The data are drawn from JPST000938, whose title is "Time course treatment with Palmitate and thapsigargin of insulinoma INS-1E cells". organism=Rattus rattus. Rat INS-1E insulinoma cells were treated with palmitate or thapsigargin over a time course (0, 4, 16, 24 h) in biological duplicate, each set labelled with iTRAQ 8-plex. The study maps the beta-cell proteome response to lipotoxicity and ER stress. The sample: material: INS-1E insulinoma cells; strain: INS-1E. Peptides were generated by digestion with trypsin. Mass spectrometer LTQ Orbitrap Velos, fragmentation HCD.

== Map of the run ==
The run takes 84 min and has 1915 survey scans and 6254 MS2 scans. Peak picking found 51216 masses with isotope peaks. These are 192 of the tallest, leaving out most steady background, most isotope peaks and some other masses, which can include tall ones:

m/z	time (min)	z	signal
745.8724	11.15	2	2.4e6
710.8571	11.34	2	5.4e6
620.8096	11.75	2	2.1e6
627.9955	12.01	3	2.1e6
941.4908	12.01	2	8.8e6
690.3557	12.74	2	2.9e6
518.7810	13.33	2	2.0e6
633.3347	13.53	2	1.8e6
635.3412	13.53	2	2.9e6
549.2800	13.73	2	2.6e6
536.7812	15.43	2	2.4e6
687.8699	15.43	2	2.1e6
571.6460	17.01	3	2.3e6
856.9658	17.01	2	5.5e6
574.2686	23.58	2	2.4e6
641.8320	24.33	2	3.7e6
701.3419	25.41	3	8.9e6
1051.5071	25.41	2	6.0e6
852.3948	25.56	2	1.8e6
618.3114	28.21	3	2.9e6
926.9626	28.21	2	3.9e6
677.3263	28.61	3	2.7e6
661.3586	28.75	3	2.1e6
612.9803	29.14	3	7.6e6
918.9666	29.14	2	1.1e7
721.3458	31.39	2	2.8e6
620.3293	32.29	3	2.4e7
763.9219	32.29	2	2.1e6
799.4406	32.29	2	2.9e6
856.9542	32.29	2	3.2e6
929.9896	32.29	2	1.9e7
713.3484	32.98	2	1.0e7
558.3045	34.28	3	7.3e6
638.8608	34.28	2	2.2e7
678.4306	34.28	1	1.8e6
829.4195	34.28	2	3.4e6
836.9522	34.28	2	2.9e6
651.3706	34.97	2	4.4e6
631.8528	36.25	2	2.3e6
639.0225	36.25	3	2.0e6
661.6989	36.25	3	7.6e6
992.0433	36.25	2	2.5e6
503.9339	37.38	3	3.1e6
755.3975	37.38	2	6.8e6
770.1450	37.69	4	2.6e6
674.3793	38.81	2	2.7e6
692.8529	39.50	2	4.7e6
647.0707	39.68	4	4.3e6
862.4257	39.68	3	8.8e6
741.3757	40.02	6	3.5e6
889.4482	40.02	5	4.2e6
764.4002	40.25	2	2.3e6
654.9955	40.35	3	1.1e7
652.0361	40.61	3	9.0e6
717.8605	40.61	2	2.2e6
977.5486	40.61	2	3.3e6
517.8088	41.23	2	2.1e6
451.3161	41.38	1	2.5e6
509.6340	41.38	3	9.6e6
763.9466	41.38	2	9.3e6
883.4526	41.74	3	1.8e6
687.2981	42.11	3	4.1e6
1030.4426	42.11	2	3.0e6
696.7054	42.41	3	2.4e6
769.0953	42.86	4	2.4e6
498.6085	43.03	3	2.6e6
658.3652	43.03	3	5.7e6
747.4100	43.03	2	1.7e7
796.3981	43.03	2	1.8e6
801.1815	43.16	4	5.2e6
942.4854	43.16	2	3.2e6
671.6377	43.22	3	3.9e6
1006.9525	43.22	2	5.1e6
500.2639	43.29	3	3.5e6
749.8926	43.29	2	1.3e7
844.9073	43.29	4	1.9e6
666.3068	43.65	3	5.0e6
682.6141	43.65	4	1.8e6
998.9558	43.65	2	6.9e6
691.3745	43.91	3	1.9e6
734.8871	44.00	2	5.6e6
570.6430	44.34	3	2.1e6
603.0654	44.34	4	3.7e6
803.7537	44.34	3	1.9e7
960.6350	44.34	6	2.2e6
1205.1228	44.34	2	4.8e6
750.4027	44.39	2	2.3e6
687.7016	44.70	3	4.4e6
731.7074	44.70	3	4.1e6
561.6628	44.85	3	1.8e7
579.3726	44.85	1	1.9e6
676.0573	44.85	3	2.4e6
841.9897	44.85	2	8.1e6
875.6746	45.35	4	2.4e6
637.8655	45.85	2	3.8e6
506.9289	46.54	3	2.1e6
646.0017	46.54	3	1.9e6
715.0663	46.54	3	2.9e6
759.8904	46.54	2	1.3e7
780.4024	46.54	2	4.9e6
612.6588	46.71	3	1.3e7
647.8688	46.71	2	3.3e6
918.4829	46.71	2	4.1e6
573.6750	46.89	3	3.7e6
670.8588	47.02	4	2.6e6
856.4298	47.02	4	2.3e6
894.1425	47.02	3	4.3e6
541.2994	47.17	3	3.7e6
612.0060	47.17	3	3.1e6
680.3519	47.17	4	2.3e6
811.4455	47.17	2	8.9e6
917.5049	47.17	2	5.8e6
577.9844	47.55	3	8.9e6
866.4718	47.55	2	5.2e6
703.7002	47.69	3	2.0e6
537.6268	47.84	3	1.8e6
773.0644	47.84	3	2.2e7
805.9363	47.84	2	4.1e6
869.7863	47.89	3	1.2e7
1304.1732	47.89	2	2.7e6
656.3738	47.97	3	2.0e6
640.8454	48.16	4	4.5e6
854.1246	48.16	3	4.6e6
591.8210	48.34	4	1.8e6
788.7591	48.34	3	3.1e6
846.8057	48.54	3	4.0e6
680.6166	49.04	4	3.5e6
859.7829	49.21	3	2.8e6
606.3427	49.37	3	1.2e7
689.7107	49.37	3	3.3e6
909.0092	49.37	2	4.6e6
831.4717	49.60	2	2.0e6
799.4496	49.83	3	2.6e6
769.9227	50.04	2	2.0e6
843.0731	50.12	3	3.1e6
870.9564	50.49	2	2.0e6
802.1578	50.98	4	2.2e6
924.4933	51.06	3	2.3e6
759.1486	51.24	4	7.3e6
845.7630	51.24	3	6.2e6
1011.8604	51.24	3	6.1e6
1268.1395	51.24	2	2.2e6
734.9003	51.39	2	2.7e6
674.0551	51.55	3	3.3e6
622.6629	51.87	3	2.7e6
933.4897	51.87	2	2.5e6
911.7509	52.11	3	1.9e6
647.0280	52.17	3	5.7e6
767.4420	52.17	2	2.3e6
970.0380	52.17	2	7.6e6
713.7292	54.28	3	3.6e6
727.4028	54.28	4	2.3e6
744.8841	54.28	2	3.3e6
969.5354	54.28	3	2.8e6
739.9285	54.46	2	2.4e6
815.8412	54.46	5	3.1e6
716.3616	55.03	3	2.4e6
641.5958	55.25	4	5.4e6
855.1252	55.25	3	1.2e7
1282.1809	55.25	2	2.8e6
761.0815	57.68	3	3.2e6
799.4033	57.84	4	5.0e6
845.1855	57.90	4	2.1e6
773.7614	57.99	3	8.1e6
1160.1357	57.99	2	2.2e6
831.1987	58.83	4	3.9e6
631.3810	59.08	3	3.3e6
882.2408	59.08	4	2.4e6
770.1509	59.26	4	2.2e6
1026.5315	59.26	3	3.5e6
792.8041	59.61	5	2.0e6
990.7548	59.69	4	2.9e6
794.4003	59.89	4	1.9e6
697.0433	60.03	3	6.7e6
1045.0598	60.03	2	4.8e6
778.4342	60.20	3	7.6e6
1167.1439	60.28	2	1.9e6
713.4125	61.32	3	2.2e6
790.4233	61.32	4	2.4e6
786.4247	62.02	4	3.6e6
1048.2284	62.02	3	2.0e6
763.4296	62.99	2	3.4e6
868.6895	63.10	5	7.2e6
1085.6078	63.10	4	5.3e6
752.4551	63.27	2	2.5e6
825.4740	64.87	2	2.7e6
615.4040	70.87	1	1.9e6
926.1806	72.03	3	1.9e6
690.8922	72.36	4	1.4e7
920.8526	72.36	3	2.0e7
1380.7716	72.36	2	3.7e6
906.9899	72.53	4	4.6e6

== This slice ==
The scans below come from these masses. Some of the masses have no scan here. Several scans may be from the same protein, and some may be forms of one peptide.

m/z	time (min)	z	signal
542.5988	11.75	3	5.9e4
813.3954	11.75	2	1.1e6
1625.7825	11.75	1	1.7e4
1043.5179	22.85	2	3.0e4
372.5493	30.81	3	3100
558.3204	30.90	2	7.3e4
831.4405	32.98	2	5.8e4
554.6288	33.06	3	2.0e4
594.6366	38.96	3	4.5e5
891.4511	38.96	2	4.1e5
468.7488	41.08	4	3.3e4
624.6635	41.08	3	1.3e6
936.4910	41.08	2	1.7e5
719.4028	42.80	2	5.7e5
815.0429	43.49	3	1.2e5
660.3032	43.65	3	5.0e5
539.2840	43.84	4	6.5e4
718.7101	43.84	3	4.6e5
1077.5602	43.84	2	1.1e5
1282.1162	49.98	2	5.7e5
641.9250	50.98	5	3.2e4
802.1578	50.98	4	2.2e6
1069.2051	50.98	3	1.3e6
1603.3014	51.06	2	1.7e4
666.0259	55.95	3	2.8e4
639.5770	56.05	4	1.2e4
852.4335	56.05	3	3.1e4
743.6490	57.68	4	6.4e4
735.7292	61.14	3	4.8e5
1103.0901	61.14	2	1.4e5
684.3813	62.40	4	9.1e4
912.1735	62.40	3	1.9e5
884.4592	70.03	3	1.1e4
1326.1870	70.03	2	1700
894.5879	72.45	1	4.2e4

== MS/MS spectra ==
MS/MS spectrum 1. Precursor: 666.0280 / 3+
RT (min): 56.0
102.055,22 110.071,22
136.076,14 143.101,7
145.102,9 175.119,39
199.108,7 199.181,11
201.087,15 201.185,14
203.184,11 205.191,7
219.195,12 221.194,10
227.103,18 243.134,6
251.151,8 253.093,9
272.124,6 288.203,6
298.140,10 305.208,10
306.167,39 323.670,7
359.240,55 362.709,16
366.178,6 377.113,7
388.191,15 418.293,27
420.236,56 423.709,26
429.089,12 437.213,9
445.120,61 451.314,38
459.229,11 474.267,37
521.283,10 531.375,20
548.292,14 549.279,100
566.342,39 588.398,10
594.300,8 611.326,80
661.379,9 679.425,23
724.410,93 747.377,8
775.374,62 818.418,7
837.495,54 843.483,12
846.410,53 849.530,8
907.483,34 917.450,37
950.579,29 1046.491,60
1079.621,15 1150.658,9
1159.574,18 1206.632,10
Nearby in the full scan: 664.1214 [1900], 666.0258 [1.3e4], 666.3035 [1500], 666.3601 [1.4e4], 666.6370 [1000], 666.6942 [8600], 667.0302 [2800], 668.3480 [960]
Call: [+304.2054]-DEPEAAELILHDALR [very high]
From: Tetratricopeptide repeat protein 19, mitochondrial (Ttc19, D4A6D7, Rattus norvegicus)
Peak labels:
102.055  E immonium
110.071  H immonium
175.119  y1
199.108  internal EP-CO
201.087  internal EA
227.103  internal EP
243.134  internal EL
251.151  internal LH
253.093  internal HD
272.124  internal EAA
288.203  y2
298.140  internal PEA
305.208  whole tag
306.167  y5++
359.240  y3
362.709  y6++
366.178  internal LHD
420.236  b1
437.213  internal LHDA
474.267  y4
521.283  a2
549.279  b2
594.300  y5-NH3
611.326  y5
724.410  y6
747.377  a4
775.374  b4
818.418  a5
837.495  y7
846.410  b5
917.450  b6
950.579  y8
1046.491  b7
1079.621  y9
1150.658  y10
1159.574  b8

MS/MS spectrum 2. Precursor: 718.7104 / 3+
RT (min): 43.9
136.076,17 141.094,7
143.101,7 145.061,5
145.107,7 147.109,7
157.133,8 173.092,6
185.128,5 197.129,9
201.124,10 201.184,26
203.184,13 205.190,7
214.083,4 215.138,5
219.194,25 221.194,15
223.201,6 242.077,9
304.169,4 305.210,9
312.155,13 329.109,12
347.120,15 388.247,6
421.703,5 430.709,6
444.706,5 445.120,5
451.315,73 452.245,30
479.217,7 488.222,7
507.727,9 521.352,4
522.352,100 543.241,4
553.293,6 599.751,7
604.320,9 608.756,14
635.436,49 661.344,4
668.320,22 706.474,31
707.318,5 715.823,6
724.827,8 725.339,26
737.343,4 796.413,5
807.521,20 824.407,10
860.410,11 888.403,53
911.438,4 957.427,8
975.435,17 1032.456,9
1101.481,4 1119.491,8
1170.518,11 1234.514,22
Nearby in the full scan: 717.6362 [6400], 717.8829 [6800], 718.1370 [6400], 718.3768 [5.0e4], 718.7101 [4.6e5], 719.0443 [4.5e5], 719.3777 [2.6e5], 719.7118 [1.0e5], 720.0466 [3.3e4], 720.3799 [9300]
Call: [+304.2054]-M[+15.9949]TDGYSGSDLTALAK[+304.2054] [very high]
From: Spastin (Spast, B2RYN7, Rattus norvegicus)
Peak labels:
136.076  Y immonium
145.061  internal SG
157.133  internal AL-CO
173.092  internal TA
185.128  internal AL
197.129  internal LT-H2O
215.138  internal LT
305.210  whole tag
347.120  internal SGSD
451.315  y1
452.245  b1
522.352  y2
553.293  b2
604.320  b3-CH4SO
635.436  y3
661.344  b4-CH4SO
668.320  b3
706.474  y4
725.339  b4
807.521  y5
824.407  b5-CH4SO
860.410  a5
888.403  b5
911.438  b6-CH4SO
957.427  b6-H2O
975.435  b6
1032.456  b7
1101.481  b8-H2O
1119.491  b8
1170.518  b9-CH4SO
1234.514  b9

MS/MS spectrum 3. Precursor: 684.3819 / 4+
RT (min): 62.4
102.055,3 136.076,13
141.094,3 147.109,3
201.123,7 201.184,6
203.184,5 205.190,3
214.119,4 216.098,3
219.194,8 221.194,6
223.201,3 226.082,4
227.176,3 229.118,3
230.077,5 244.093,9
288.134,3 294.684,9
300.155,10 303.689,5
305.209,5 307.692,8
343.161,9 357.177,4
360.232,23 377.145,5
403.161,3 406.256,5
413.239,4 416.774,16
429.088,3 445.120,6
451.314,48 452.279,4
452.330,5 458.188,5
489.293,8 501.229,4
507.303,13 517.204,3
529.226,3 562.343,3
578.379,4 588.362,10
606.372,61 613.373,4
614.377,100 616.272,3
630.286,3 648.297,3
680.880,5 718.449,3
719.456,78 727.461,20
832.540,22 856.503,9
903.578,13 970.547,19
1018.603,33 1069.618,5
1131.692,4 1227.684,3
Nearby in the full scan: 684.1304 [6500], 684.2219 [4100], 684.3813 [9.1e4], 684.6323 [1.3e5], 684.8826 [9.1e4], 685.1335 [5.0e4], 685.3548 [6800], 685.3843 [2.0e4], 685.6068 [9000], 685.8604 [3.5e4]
Call: [+304.2054]-TTVLLADINDFGTVNEIYK[+304.2054] [very high]
From: 2-iminobutanoate/2-iminopropanoate deaminase (Rida, P52759, Rattus norvegicus)
Peak labels:
102.055  E immonium
136.076  Y immonium
201.123  internal TV
214.119  internal VN
216.098  internal NE-CO
226.082  internal NE-H2O
227.176  internal LL
229.118  internal DI
230.077  internal ND
244.093  internal NE
300.155  internal LAD
305.209  whole tag
307.692  y2++
343.161  internal DIN
357.177  internal NEI
377.145  internal NDF
406.256  b1
413.239  internal LLAD
451.314  y1
458.188  internal DIND
489.293  b2-H2O
507.303  b2
578.379  a3
588.362  b3-H2O
606.372  b3
614.377  y2
719.456  b4
727.461  y3
832.540  b5
856.503  y4
903.578  b6
970.547  y5
1018.603  b7
1069.618  y6
1131.692  b8
1227.684  y8

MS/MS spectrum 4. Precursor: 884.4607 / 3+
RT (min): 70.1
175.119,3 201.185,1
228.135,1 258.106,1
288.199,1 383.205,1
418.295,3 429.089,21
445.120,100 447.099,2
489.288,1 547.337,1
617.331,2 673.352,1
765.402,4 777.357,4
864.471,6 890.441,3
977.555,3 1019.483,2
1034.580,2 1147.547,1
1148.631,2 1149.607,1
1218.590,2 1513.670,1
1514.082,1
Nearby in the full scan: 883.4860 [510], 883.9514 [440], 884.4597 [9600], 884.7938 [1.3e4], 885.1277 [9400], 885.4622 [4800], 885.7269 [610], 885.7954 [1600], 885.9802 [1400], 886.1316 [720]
Call: [+304.2054]-LEW[+31.9898]VLGNITAAQELC[+57.0215]EEALR [high]
From: Pre-mRNA-processing factor 6 (Prpf6, A1A5S1, Rattus norvegicus)
Peak labels:
175.119  y1
288.199  y2
418.295  b1
547.337  b2
617.331  y5
765.402  b3
777.357  y6
864.471  b4
890.441  y7
977.555  b5
1019.483  y8
1034.580  b6
1147.547  y9
1148.631  b7
1218.590  y10

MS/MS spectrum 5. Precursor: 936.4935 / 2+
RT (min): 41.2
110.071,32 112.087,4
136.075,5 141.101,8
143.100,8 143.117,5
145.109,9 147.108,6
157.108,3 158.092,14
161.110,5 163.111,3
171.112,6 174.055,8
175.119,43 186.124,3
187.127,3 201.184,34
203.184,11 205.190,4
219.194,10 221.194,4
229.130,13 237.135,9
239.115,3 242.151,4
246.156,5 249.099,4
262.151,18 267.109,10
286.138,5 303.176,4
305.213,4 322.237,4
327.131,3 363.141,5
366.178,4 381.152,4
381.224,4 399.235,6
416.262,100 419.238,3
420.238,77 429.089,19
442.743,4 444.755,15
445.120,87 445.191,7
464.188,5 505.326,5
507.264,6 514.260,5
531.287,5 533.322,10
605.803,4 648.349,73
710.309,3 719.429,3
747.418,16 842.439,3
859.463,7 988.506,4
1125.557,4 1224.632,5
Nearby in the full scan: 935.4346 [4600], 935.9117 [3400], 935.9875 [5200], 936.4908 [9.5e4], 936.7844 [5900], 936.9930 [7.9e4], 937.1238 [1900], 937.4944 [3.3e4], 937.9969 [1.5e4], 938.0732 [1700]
Call: [+304.2054]-DLDVHENTIDGLAR [very high]
From: Kunitz-type protease inhibitor 2 (Spint2, Q6P796, Rattus norvegicus)
Peak labels:
110.071  H immonium
112.087  R-NH3 immonium
143.117  internal GL-CO
157.108  y1-H2O
158.092  y1-NH3
171.112  internal GL
175.119  y1
229.130  y2-NH3
237.135  internal VH
239.115  internal HE-CO
242.151  internal GLA
246.156  y2
249.099  internal HE-H2O
267.109  internal HE
286.138  internal IDG
305.213  whole tag
363.141  internal HEN-H2O
366.178  internal VHE
381.152  internal HEN
399.235  y4-NH3
416.262  y4
420.238  b1
505.326  a2
514.260  y5-NH3
531.287  y5
533.322  b2
605.803  b8-H2O++
648.349  b3
719.429  a4
747.418  b4
842.439  y8-NH3
859.463  y8
988.506  y9
1125.557  y10
1224.632  y11

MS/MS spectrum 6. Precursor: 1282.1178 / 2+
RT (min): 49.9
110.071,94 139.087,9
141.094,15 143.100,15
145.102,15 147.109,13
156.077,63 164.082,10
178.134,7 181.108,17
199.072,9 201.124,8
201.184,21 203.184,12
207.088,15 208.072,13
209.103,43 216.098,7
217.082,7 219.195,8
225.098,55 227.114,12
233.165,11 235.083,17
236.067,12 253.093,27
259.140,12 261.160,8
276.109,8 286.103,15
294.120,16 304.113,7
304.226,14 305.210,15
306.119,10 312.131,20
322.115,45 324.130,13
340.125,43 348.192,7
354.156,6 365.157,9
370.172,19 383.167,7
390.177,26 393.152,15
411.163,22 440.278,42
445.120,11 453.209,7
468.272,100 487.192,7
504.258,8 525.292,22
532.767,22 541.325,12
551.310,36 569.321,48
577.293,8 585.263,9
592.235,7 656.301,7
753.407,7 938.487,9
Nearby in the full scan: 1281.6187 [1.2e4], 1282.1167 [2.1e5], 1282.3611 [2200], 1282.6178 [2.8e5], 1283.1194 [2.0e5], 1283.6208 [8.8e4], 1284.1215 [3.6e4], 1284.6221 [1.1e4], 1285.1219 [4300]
Call: [+304.2054]-YTPSGQSGAAASESLFISN[+0.9840]HAY [moderate]
From: Fructose-bisphosphate aldolase A (Aldoa, P05065, Rattus norvegicus), if the peptide is right
Peak labels:
110.071  H immonium
216.098  internal SGA
286.103  internal SES-H2O
304.113  internal SES
305.210  whole tag
322.115  internal SN[+0.9840]H-H2O
324.130  internal N[+0.9840]HA
340.125  internal SN[+0.9840]H
348.192  internal SLF
370.172  internal PSGQ
390.177  y3
411.163  internal SN[+0.9840]HA
440.278  a1
453.209  internal ISN[+0.9840]H
468.272  b1
487.192  y4-H2O
541.325  a2
551.310  b2-H2O
569.321  b2
592.235  y5
753.407  b4
938.487  b6

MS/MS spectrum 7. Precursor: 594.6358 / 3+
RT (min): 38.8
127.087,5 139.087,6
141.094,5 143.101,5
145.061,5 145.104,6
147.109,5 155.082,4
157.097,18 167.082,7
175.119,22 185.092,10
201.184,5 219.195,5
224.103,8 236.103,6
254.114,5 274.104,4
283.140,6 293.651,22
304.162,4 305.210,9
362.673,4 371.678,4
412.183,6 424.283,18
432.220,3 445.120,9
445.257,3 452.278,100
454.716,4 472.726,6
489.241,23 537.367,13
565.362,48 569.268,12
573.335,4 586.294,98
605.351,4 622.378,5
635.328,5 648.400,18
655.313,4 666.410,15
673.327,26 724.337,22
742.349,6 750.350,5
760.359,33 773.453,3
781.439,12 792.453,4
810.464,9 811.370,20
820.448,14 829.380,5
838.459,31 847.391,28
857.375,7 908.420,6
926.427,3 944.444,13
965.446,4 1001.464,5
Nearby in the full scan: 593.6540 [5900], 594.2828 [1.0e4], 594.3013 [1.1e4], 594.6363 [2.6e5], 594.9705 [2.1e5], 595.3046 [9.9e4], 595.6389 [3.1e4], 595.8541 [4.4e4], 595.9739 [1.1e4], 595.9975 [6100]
Call: [+304.2054]-FLTN[+0.9840]GPSSSPGQER [very high]
From: Myosin heavy chain 14 (Myh14, A0A8I6A9A3, Rattus norvegicus)
Peak labels:
127.087  internal GP-CO
155.082  internal GP
157.097  internal PS-CO
167.082  internal PS-H2O
175.119  y1
185.092  internal PS
274.104  internal TN[+0.9840]G
283.140  internal PGQ
293.651  y5++
304.162  y2
305.210  whole tag
371.678  y7-H2O++
412.183  internal PGQE
424.283  a1
432.220  y3
452.278  b1
472.726  y9++
489.241  y4
537.367  a2
565.362  b2
569.268  y5-NH3
586.294  y5
648.400  b3-H2O
655.313  y6-H2O
666.410  b3
673.327  y6
742.349  y7-H2O
760.359  y7
781.439  b4
810.464  a5
820.448  b5-H2O
829.380  y8-H2O
838.459  b5
847.391  y8
926.427  y9-H2O
944.444  y9
1001.464  y10

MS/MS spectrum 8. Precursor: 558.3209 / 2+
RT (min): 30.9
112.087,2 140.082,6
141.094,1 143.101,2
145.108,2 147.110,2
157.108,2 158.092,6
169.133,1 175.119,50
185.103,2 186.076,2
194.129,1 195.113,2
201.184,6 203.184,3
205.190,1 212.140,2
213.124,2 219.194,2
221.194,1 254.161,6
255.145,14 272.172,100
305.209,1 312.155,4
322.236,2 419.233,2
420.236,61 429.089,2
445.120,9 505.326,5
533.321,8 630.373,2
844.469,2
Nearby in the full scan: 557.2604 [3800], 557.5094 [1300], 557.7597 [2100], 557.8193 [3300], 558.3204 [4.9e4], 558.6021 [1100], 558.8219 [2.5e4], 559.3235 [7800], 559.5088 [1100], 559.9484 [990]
Call: [+304.2054]-DLPVDPR [very high]
From: MIA SH3 domain ER export factor 3 (Mia3, A0ABK0LMS4, Rattus norvegicus)
Peak labels:
112.087  R-NH3 immonium
157.108  y1-H2O
158.092  y1-NH3
175.119  y1
254.161  y2-H2O
255.145  y2-NH3
272.172  y2
305.209  whole tag
312.155  internal PVD
420.236  b1
505.326  a2
533.321  b2
630.373  b3
844.469  b5

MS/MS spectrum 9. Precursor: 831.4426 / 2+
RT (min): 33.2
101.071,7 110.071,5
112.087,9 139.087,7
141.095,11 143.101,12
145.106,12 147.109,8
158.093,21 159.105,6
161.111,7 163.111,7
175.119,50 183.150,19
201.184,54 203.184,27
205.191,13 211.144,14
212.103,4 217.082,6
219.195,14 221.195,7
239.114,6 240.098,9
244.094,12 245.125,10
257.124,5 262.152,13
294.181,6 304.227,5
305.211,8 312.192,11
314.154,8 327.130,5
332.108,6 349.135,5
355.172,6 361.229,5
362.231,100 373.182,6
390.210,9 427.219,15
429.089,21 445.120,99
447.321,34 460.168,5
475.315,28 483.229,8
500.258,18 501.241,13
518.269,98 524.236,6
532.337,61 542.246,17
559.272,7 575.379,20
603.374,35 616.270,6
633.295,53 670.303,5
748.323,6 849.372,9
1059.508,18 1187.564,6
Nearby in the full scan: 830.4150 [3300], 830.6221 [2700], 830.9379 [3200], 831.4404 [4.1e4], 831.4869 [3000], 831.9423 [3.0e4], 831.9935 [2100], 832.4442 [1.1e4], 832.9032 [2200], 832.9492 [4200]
Call: [+304.2054]-GLGAPLTDDQQSR [very high]
From: TRIO and F-actin binding protein (Triobp, A0ABK0LC42, Rattus norvegicus)
Peak labels:
101.071  Q immonium
112.087  R-NH3 immonium
158.093  y1-NH3
175.119  y1
183.150  internal PL-CO
211.144  internal PL
217.082  internal TD
244.094  internal DQ
245.125  y2-NH3
257.124  internal QQ
262.152  y2
294.181  internal PLT-H2O
305.211  whole tag
312.192  internal PLT
332.108  internal TDD
362.231  b1
373.182  y3-NH3
390.210  y3
427.219  internal PLTD
447.321  a2
460.168  internal TDDQ
475.315  b2
500.258  y4-H2O
501.241  y4-NH3
518.269  y4
532.337  b3
542.246  internal PLTDD
575.379  a4
603.374  b4
616.270  y5-NH3
633.295  y5
670.303  internal PLTDDQ
748.323  y6
849.372  y7
1059.508  y9
1187.564  y11

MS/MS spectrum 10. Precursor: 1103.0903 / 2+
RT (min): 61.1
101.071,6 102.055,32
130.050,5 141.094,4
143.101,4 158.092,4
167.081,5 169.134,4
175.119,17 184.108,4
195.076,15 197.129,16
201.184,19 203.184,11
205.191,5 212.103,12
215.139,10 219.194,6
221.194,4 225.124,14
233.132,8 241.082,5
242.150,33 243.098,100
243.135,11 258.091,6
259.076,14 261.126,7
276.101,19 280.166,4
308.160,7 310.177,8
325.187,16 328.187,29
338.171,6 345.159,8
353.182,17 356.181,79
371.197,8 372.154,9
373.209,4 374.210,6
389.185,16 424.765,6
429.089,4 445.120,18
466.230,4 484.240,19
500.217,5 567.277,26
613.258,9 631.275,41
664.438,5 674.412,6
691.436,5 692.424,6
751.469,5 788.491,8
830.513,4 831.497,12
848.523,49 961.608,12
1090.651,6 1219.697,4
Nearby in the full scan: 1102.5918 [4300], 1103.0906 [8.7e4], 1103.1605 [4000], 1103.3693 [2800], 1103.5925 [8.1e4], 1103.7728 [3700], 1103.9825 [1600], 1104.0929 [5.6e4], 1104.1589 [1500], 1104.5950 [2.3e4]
Call: [+42.0106]-AELQM[+15.9949]LLEEEIPSGK[+304.2054]R [very high]
From: Abl interactor 1 (Abi1, Q9QZM5, Rattus norvegicus)
Peak labels:
101.071  Q immonium
102.055  E immonium
158.092  y1-NH3
175.119  y1
215.139  internal EL-CO
225.124  internal EL-H2O
233.132  internal M[+15.9949]L-CO
242.150  internal LQ
243.098  b2
243.135  internal EL
261.126  internal M[+15.9949]L
276.101  internal QM[+15.9949]
328.187  a3
338.171  b3-H2O
353.182  internal ELQ-H2O
356.181  b3
371.197  internal ELQ
374.210  internal M[+15.9949]LL
389.185  internal LQM[+15.9949]
466.230  b4-H2O
484.240  b4
567.277  b5-CH4SO
613.258  b5-H2O
631.275  b5
664.438  y3
674.412  internal PSGK[+304.2054]
751.469  y4
830.513  y5-H2O
831.497  y5-NH3
848.523  y5
961.608  y6
1090.651  y7
1219.697  y8

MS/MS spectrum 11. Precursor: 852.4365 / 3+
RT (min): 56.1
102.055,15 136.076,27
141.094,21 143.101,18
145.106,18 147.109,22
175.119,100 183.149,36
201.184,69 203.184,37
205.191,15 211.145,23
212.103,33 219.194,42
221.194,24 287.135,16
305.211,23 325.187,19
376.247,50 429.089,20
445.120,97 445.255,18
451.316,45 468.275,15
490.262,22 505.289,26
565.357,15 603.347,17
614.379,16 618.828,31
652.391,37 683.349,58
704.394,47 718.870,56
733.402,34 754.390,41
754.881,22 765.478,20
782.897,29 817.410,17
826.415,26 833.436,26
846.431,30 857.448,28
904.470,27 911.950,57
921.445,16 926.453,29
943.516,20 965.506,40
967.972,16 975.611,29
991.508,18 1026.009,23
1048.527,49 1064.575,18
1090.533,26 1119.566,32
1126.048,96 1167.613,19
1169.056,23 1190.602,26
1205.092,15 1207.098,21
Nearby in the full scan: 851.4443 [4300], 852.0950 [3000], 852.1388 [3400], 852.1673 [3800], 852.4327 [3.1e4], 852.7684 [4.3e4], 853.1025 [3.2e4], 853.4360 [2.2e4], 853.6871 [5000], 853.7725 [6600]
Call: [+304.2054]-AEIDRAFEEAAGSAETLSVER [very high]
From: 1-phosphatidylinositol 4,5-bisphosphate phosphodiesterase delta-1 (Plcd1, P10688, Rattus norvegicus)
Peak labels:
102.055  E immonium
175.119  y1
287.135  y2-NH3
305.211  whole tag
376.247  b1
445.255  b5++
490.262  y4
505.289  b2
603.347  y5
618.828  b8++
683.349  b9++
704.394  y6
718.870  b10++
733.402  b4
754.390  b11++
754.881  b11++ M+1
782.897  b12++
817.410  b13-H2O++
826.415  b13++
833.436  y7
846.431  prec-H2O+++
904.470  y8
911.950  y17++
926.453  b15++
943.516  b6-NH3
967.972  b16-H2O++
991.508  y9
1026.009  y19++
1048.527  y10
1090.533  y20++
1119.566  y11
1190.602  y12

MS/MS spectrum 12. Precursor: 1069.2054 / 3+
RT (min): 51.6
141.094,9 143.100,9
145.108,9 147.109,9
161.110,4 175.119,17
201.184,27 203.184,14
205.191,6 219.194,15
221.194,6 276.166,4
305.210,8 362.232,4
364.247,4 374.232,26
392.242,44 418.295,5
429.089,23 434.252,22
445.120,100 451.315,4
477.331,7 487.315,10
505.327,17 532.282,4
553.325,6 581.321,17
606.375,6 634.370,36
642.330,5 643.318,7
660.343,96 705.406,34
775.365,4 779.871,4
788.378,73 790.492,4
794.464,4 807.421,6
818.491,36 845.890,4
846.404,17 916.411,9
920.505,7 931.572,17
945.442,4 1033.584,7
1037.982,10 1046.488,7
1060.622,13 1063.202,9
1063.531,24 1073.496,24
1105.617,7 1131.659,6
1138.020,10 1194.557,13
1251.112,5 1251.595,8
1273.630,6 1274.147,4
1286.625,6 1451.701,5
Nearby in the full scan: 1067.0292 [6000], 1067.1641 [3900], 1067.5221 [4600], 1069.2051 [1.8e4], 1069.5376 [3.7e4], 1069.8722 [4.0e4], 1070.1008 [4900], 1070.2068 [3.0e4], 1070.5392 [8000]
Call: [+304.2054]-SIEALLEAGQAQDSQASRAEADQQQTR [very high]
From: Ribosome-binding protein 1 (Rrbp1, F1M853, Rattus norvegicus)
Peak labels:
175.119  y1
276.166  y2
305.210  whole tag
364.247  a1
392.242  b1
477.331  a2
487.315  b2-H2O
505.327  b2
532.282  y4
606.375  a3
634.370  b3
642.330  y5-H2O
643.318  y5-NH3
660.343  y5
705.406  b4
775.365  y6
779.871  y14-NH3++
788.378  y14++
790.492  a5
818.491  b5
845.890  y15++
846.404  y7
931.572  b6
945.442  y17++
1037.982  y19++
1046.488  y9
1060.622  b7
1063.202  prec-H2O+++
1063.531  prec-NH3+++
1073.496  y20++
1131.659  b8
1138.020  y21++
1194.557  y22++
1251.112  y23++
1251.595  y23++ M+1
1273.630  b22++
1274.147  b22++ M+1
1286.625  y24++

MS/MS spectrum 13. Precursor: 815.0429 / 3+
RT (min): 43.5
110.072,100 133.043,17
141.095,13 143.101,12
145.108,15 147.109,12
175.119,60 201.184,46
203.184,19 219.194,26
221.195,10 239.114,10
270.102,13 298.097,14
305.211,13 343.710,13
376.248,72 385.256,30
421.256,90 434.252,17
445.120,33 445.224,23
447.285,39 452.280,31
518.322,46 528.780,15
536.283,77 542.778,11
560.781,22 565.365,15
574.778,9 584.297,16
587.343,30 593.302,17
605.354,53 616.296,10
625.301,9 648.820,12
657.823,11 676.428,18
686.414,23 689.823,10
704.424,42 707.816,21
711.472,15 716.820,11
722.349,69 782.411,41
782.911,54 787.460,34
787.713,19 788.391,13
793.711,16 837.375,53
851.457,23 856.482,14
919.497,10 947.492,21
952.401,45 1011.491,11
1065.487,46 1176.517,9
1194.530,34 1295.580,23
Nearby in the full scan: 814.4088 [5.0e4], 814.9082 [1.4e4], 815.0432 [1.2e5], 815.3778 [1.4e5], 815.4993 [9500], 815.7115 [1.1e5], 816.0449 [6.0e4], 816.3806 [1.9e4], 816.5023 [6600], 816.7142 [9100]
Call: [+304.2054]-AAASVM[+15.9949]C[+57.0215]HTELDDADDFVR [very high]
From: Testis expressed 30 (Tex30, A0A8I5ZZM4, Rattus norvegicus)
Peak labels:
110.072  H immonium
133.043  C(cam) immonium
175.119  y1
239.114  internal HT
270.102  internal C[+57.0215]H-CO
298.097  internal C[+57.0215]H
305.211  whole tag
376.248  b1
421.256  y3
447.285  b2
518.322  b3
536.283  y4
574.778  b8++
587.343  b4-H2O
605.354  b4
616.296  b9-H2O++
625.301  b9++
676.428  a5
686.414  b5-H2O
689.823  b10++
704.424  b5
707.816  y12-H2O++
716.820  y12++
722.349  y6
787.460  b6-CH4SO
793.711  prec-CH4SO+++
837.375  y7
851.457  b6
947.492  b7-CH4SO
952.401  y8
1011.491  b7
1065.487  y9
1176.517  y10-H2O
1194.530  y10
1295.580  y11

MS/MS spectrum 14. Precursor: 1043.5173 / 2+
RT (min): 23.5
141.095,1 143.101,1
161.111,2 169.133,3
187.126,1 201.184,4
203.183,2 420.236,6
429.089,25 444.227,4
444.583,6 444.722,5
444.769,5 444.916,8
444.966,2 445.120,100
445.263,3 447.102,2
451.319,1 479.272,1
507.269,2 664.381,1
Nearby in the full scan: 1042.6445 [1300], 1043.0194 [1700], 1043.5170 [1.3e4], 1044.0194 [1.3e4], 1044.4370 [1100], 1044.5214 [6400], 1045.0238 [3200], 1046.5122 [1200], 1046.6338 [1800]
Call: unidentified

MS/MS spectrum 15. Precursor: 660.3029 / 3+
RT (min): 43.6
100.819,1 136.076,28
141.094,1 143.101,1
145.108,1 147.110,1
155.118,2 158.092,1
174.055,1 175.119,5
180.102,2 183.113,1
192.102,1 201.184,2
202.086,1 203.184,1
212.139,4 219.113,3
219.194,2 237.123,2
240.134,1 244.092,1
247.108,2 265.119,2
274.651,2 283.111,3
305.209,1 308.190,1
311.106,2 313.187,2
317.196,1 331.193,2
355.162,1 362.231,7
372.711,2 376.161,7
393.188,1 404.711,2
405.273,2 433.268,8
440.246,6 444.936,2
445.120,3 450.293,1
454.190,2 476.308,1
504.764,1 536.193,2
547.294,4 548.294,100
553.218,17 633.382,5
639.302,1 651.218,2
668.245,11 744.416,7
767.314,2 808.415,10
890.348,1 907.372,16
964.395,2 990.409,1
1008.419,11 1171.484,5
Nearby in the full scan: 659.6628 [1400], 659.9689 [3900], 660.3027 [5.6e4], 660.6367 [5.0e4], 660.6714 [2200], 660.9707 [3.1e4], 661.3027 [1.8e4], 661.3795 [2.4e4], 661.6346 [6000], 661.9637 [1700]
Call: no reliable match

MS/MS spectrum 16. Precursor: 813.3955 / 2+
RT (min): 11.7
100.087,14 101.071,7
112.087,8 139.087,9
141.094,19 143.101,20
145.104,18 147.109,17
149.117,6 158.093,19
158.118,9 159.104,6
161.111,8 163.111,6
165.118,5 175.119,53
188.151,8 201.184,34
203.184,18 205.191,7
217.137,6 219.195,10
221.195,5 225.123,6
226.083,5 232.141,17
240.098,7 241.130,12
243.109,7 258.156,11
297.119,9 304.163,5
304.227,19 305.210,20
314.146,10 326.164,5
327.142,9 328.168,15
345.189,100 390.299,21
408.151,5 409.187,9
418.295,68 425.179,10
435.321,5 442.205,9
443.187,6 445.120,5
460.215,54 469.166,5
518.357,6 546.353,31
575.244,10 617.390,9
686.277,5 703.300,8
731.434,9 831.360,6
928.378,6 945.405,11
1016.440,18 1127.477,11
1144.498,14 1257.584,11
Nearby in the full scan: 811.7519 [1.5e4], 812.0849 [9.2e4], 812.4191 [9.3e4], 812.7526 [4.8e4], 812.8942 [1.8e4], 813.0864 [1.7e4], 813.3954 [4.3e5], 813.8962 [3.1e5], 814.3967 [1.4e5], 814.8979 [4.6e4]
Call: [+304.2054]-IQANQQDDSM[+15.9949]R [very high]
From: Lipolysis-stimulated lipoprotein receptor (Lsr, Q9WU74, Rattus norvegicus)
Peak labels:
101.071  Q immonium
112.087  R-NH3 immonium
158.093  y1-NH3
175.119  y1
258.156  y2-CH4SO
305.210  whole tag
314.146  internal QAN
345.189  y3-CH4SO
390.299  a1
409.187  y3
418.295  b1
442.205  internal QANQ
460.215  y4-CH4SO
518.357  a2
546.353  b2
575.244  y5-CH4SO
617.390  b3
703.300  y6-CH4SO
731.434  b4
831.360  y7-CH4SO
945.405  y8-CH4SO
1016.440  y9-CH4SO
1144.498  y10-CH4SO

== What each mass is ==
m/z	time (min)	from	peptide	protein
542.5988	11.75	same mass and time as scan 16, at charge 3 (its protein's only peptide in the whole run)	[+304.2054]-IQANQQDDSM[+15.9949]R	Lsr (rests on one peptide)
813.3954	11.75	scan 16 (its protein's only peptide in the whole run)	[+304.2054]-IQANQQDDSM[+15.9949]R	Lsr (rests on one peptide)
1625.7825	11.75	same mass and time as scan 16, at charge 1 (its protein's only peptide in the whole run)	[+304.2054]-IQANQQDDSM[+15.9949]R	Lsr (rests on one peptide)
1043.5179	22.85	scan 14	no label	-
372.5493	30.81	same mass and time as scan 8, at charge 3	[+304.2054]-DLPVDPR	Mia3
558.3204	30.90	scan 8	[+304.2054]-DLPVDPR	Mia3
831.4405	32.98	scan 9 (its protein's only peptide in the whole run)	[+304.2054]-GLGAPLTDDQQSR	Triobp (rests on one peptide)
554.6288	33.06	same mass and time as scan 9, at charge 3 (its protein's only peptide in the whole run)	[+304.2054]-GLGAPLTDDQQSR	Triobp (rests on one peptide)
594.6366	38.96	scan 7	[+304.2054]-FLTN[+0.9840]GPSSSPGQER	Myh14
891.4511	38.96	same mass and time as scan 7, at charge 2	[+304.2054]-FLTN[+0.9840]GPSSSPGQER	Myh14
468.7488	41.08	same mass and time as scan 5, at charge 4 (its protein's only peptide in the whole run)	[+304.2054]-DLDVHENTIDGLAR	Spint2 (rests on one peptide)
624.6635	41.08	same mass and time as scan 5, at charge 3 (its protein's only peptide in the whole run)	[+304.2054]-DLDVHENTIDGLAR	Spint2 (rests on one peptide)
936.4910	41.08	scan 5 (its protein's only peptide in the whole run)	[+304.2054]-DLDVHENTIDGLAR	Spint2 (rests on one peptide)
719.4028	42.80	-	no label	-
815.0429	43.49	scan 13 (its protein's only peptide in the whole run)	[+304.2054]-AAASVM[+15.9949]C[+57.0215]HTELDDADDFVR	Tex30 (rests on one peptide)
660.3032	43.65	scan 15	no label	-
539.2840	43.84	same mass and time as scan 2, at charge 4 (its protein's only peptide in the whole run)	[+304.2054]-M[+15.9949]TDGYSGSDLTALAK[+304.2054]	Spast (rests on one peptide)
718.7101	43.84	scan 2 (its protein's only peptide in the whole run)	[+304.2054]-M[+15.9949]TDGYSGSDLTALAK[+304.2054]	Spast (rests on one peptide)
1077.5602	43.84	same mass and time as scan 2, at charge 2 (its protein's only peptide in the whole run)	[+304.2054]-M[+15.9949]TDGYSGSDLTALAK[+304.2054]	Spast (rests on one peptide)
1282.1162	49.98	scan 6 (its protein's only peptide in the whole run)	[+304.2054]-YTPSGQSGAAASESLFISN[+0.9840]HAY (uncertain)	Aldoa, if the peptide is right (rests on one peptide)
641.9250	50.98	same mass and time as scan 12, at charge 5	[+304.2054]-SIEALLEAGQAQDSQASRAEADQQQTR	Rrbp1
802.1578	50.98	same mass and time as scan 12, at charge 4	[+304.2054]-SIEALLEAGQAQDSQASRAEADQQQTR	Rrbp1
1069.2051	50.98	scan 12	[+304.2054]-SIEALLEAGQAQDSQASRAEADQQQTR	Rrbp1
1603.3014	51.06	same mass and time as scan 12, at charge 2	[+304.2054]-SIEALLEAGQAQDSQASRAEADQQQTR	Rrbp1
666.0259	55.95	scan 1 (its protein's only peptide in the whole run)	[+304.2054]-DEPEAAELILHDALR	Ttc19 (rests on one peptide)
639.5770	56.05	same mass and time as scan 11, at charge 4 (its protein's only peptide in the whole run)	[+304.2054]-AEIDRAFEEAAGSAETLSVER	Plcd1 (rests on one peptide)
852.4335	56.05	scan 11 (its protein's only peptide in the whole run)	[+304.2054]-AEIDRAFEEAAGSAETLSVER	Plcd1 (rests on one peptide)
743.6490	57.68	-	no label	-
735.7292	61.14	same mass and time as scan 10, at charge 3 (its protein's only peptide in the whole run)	[+42.0106]-AELQM[+15.9949]LLEEEIPSGK[+304.2054]R	Abi1 (rests on one peptide)
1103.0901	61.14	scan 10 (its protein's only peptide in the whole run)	[+42.0106]-AELQM[+15.9949]LLEEEIPSGK[+304.2054]R	Abi1 (rests on one peptide)
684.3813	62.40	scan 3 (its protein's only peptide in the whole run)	[+304.2054]-TTVLLADINDFGTVNEIYK[+304.2054]	Rida (rests on one peptide)
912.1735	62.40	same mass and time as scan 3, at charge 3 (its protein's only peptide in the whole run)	[+304.2054]-TTVLLADINDFGTVNEIYK[+304.2054]	Rida (rests on one peptide)
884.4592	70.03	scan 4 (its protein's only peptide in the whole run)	[+304.2054]-LEW[+31.9898]VLGNITAAQELC[+57.0215]EEALR	Prpf6 (rests on one peptide)
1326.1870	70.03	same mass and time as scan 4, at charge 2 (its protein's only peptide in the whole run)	[+304.2054]-LEW[+31.9898]VLGNITAAQELC[+57.0215]EEALR	Prpf6 (rests on one peptide)
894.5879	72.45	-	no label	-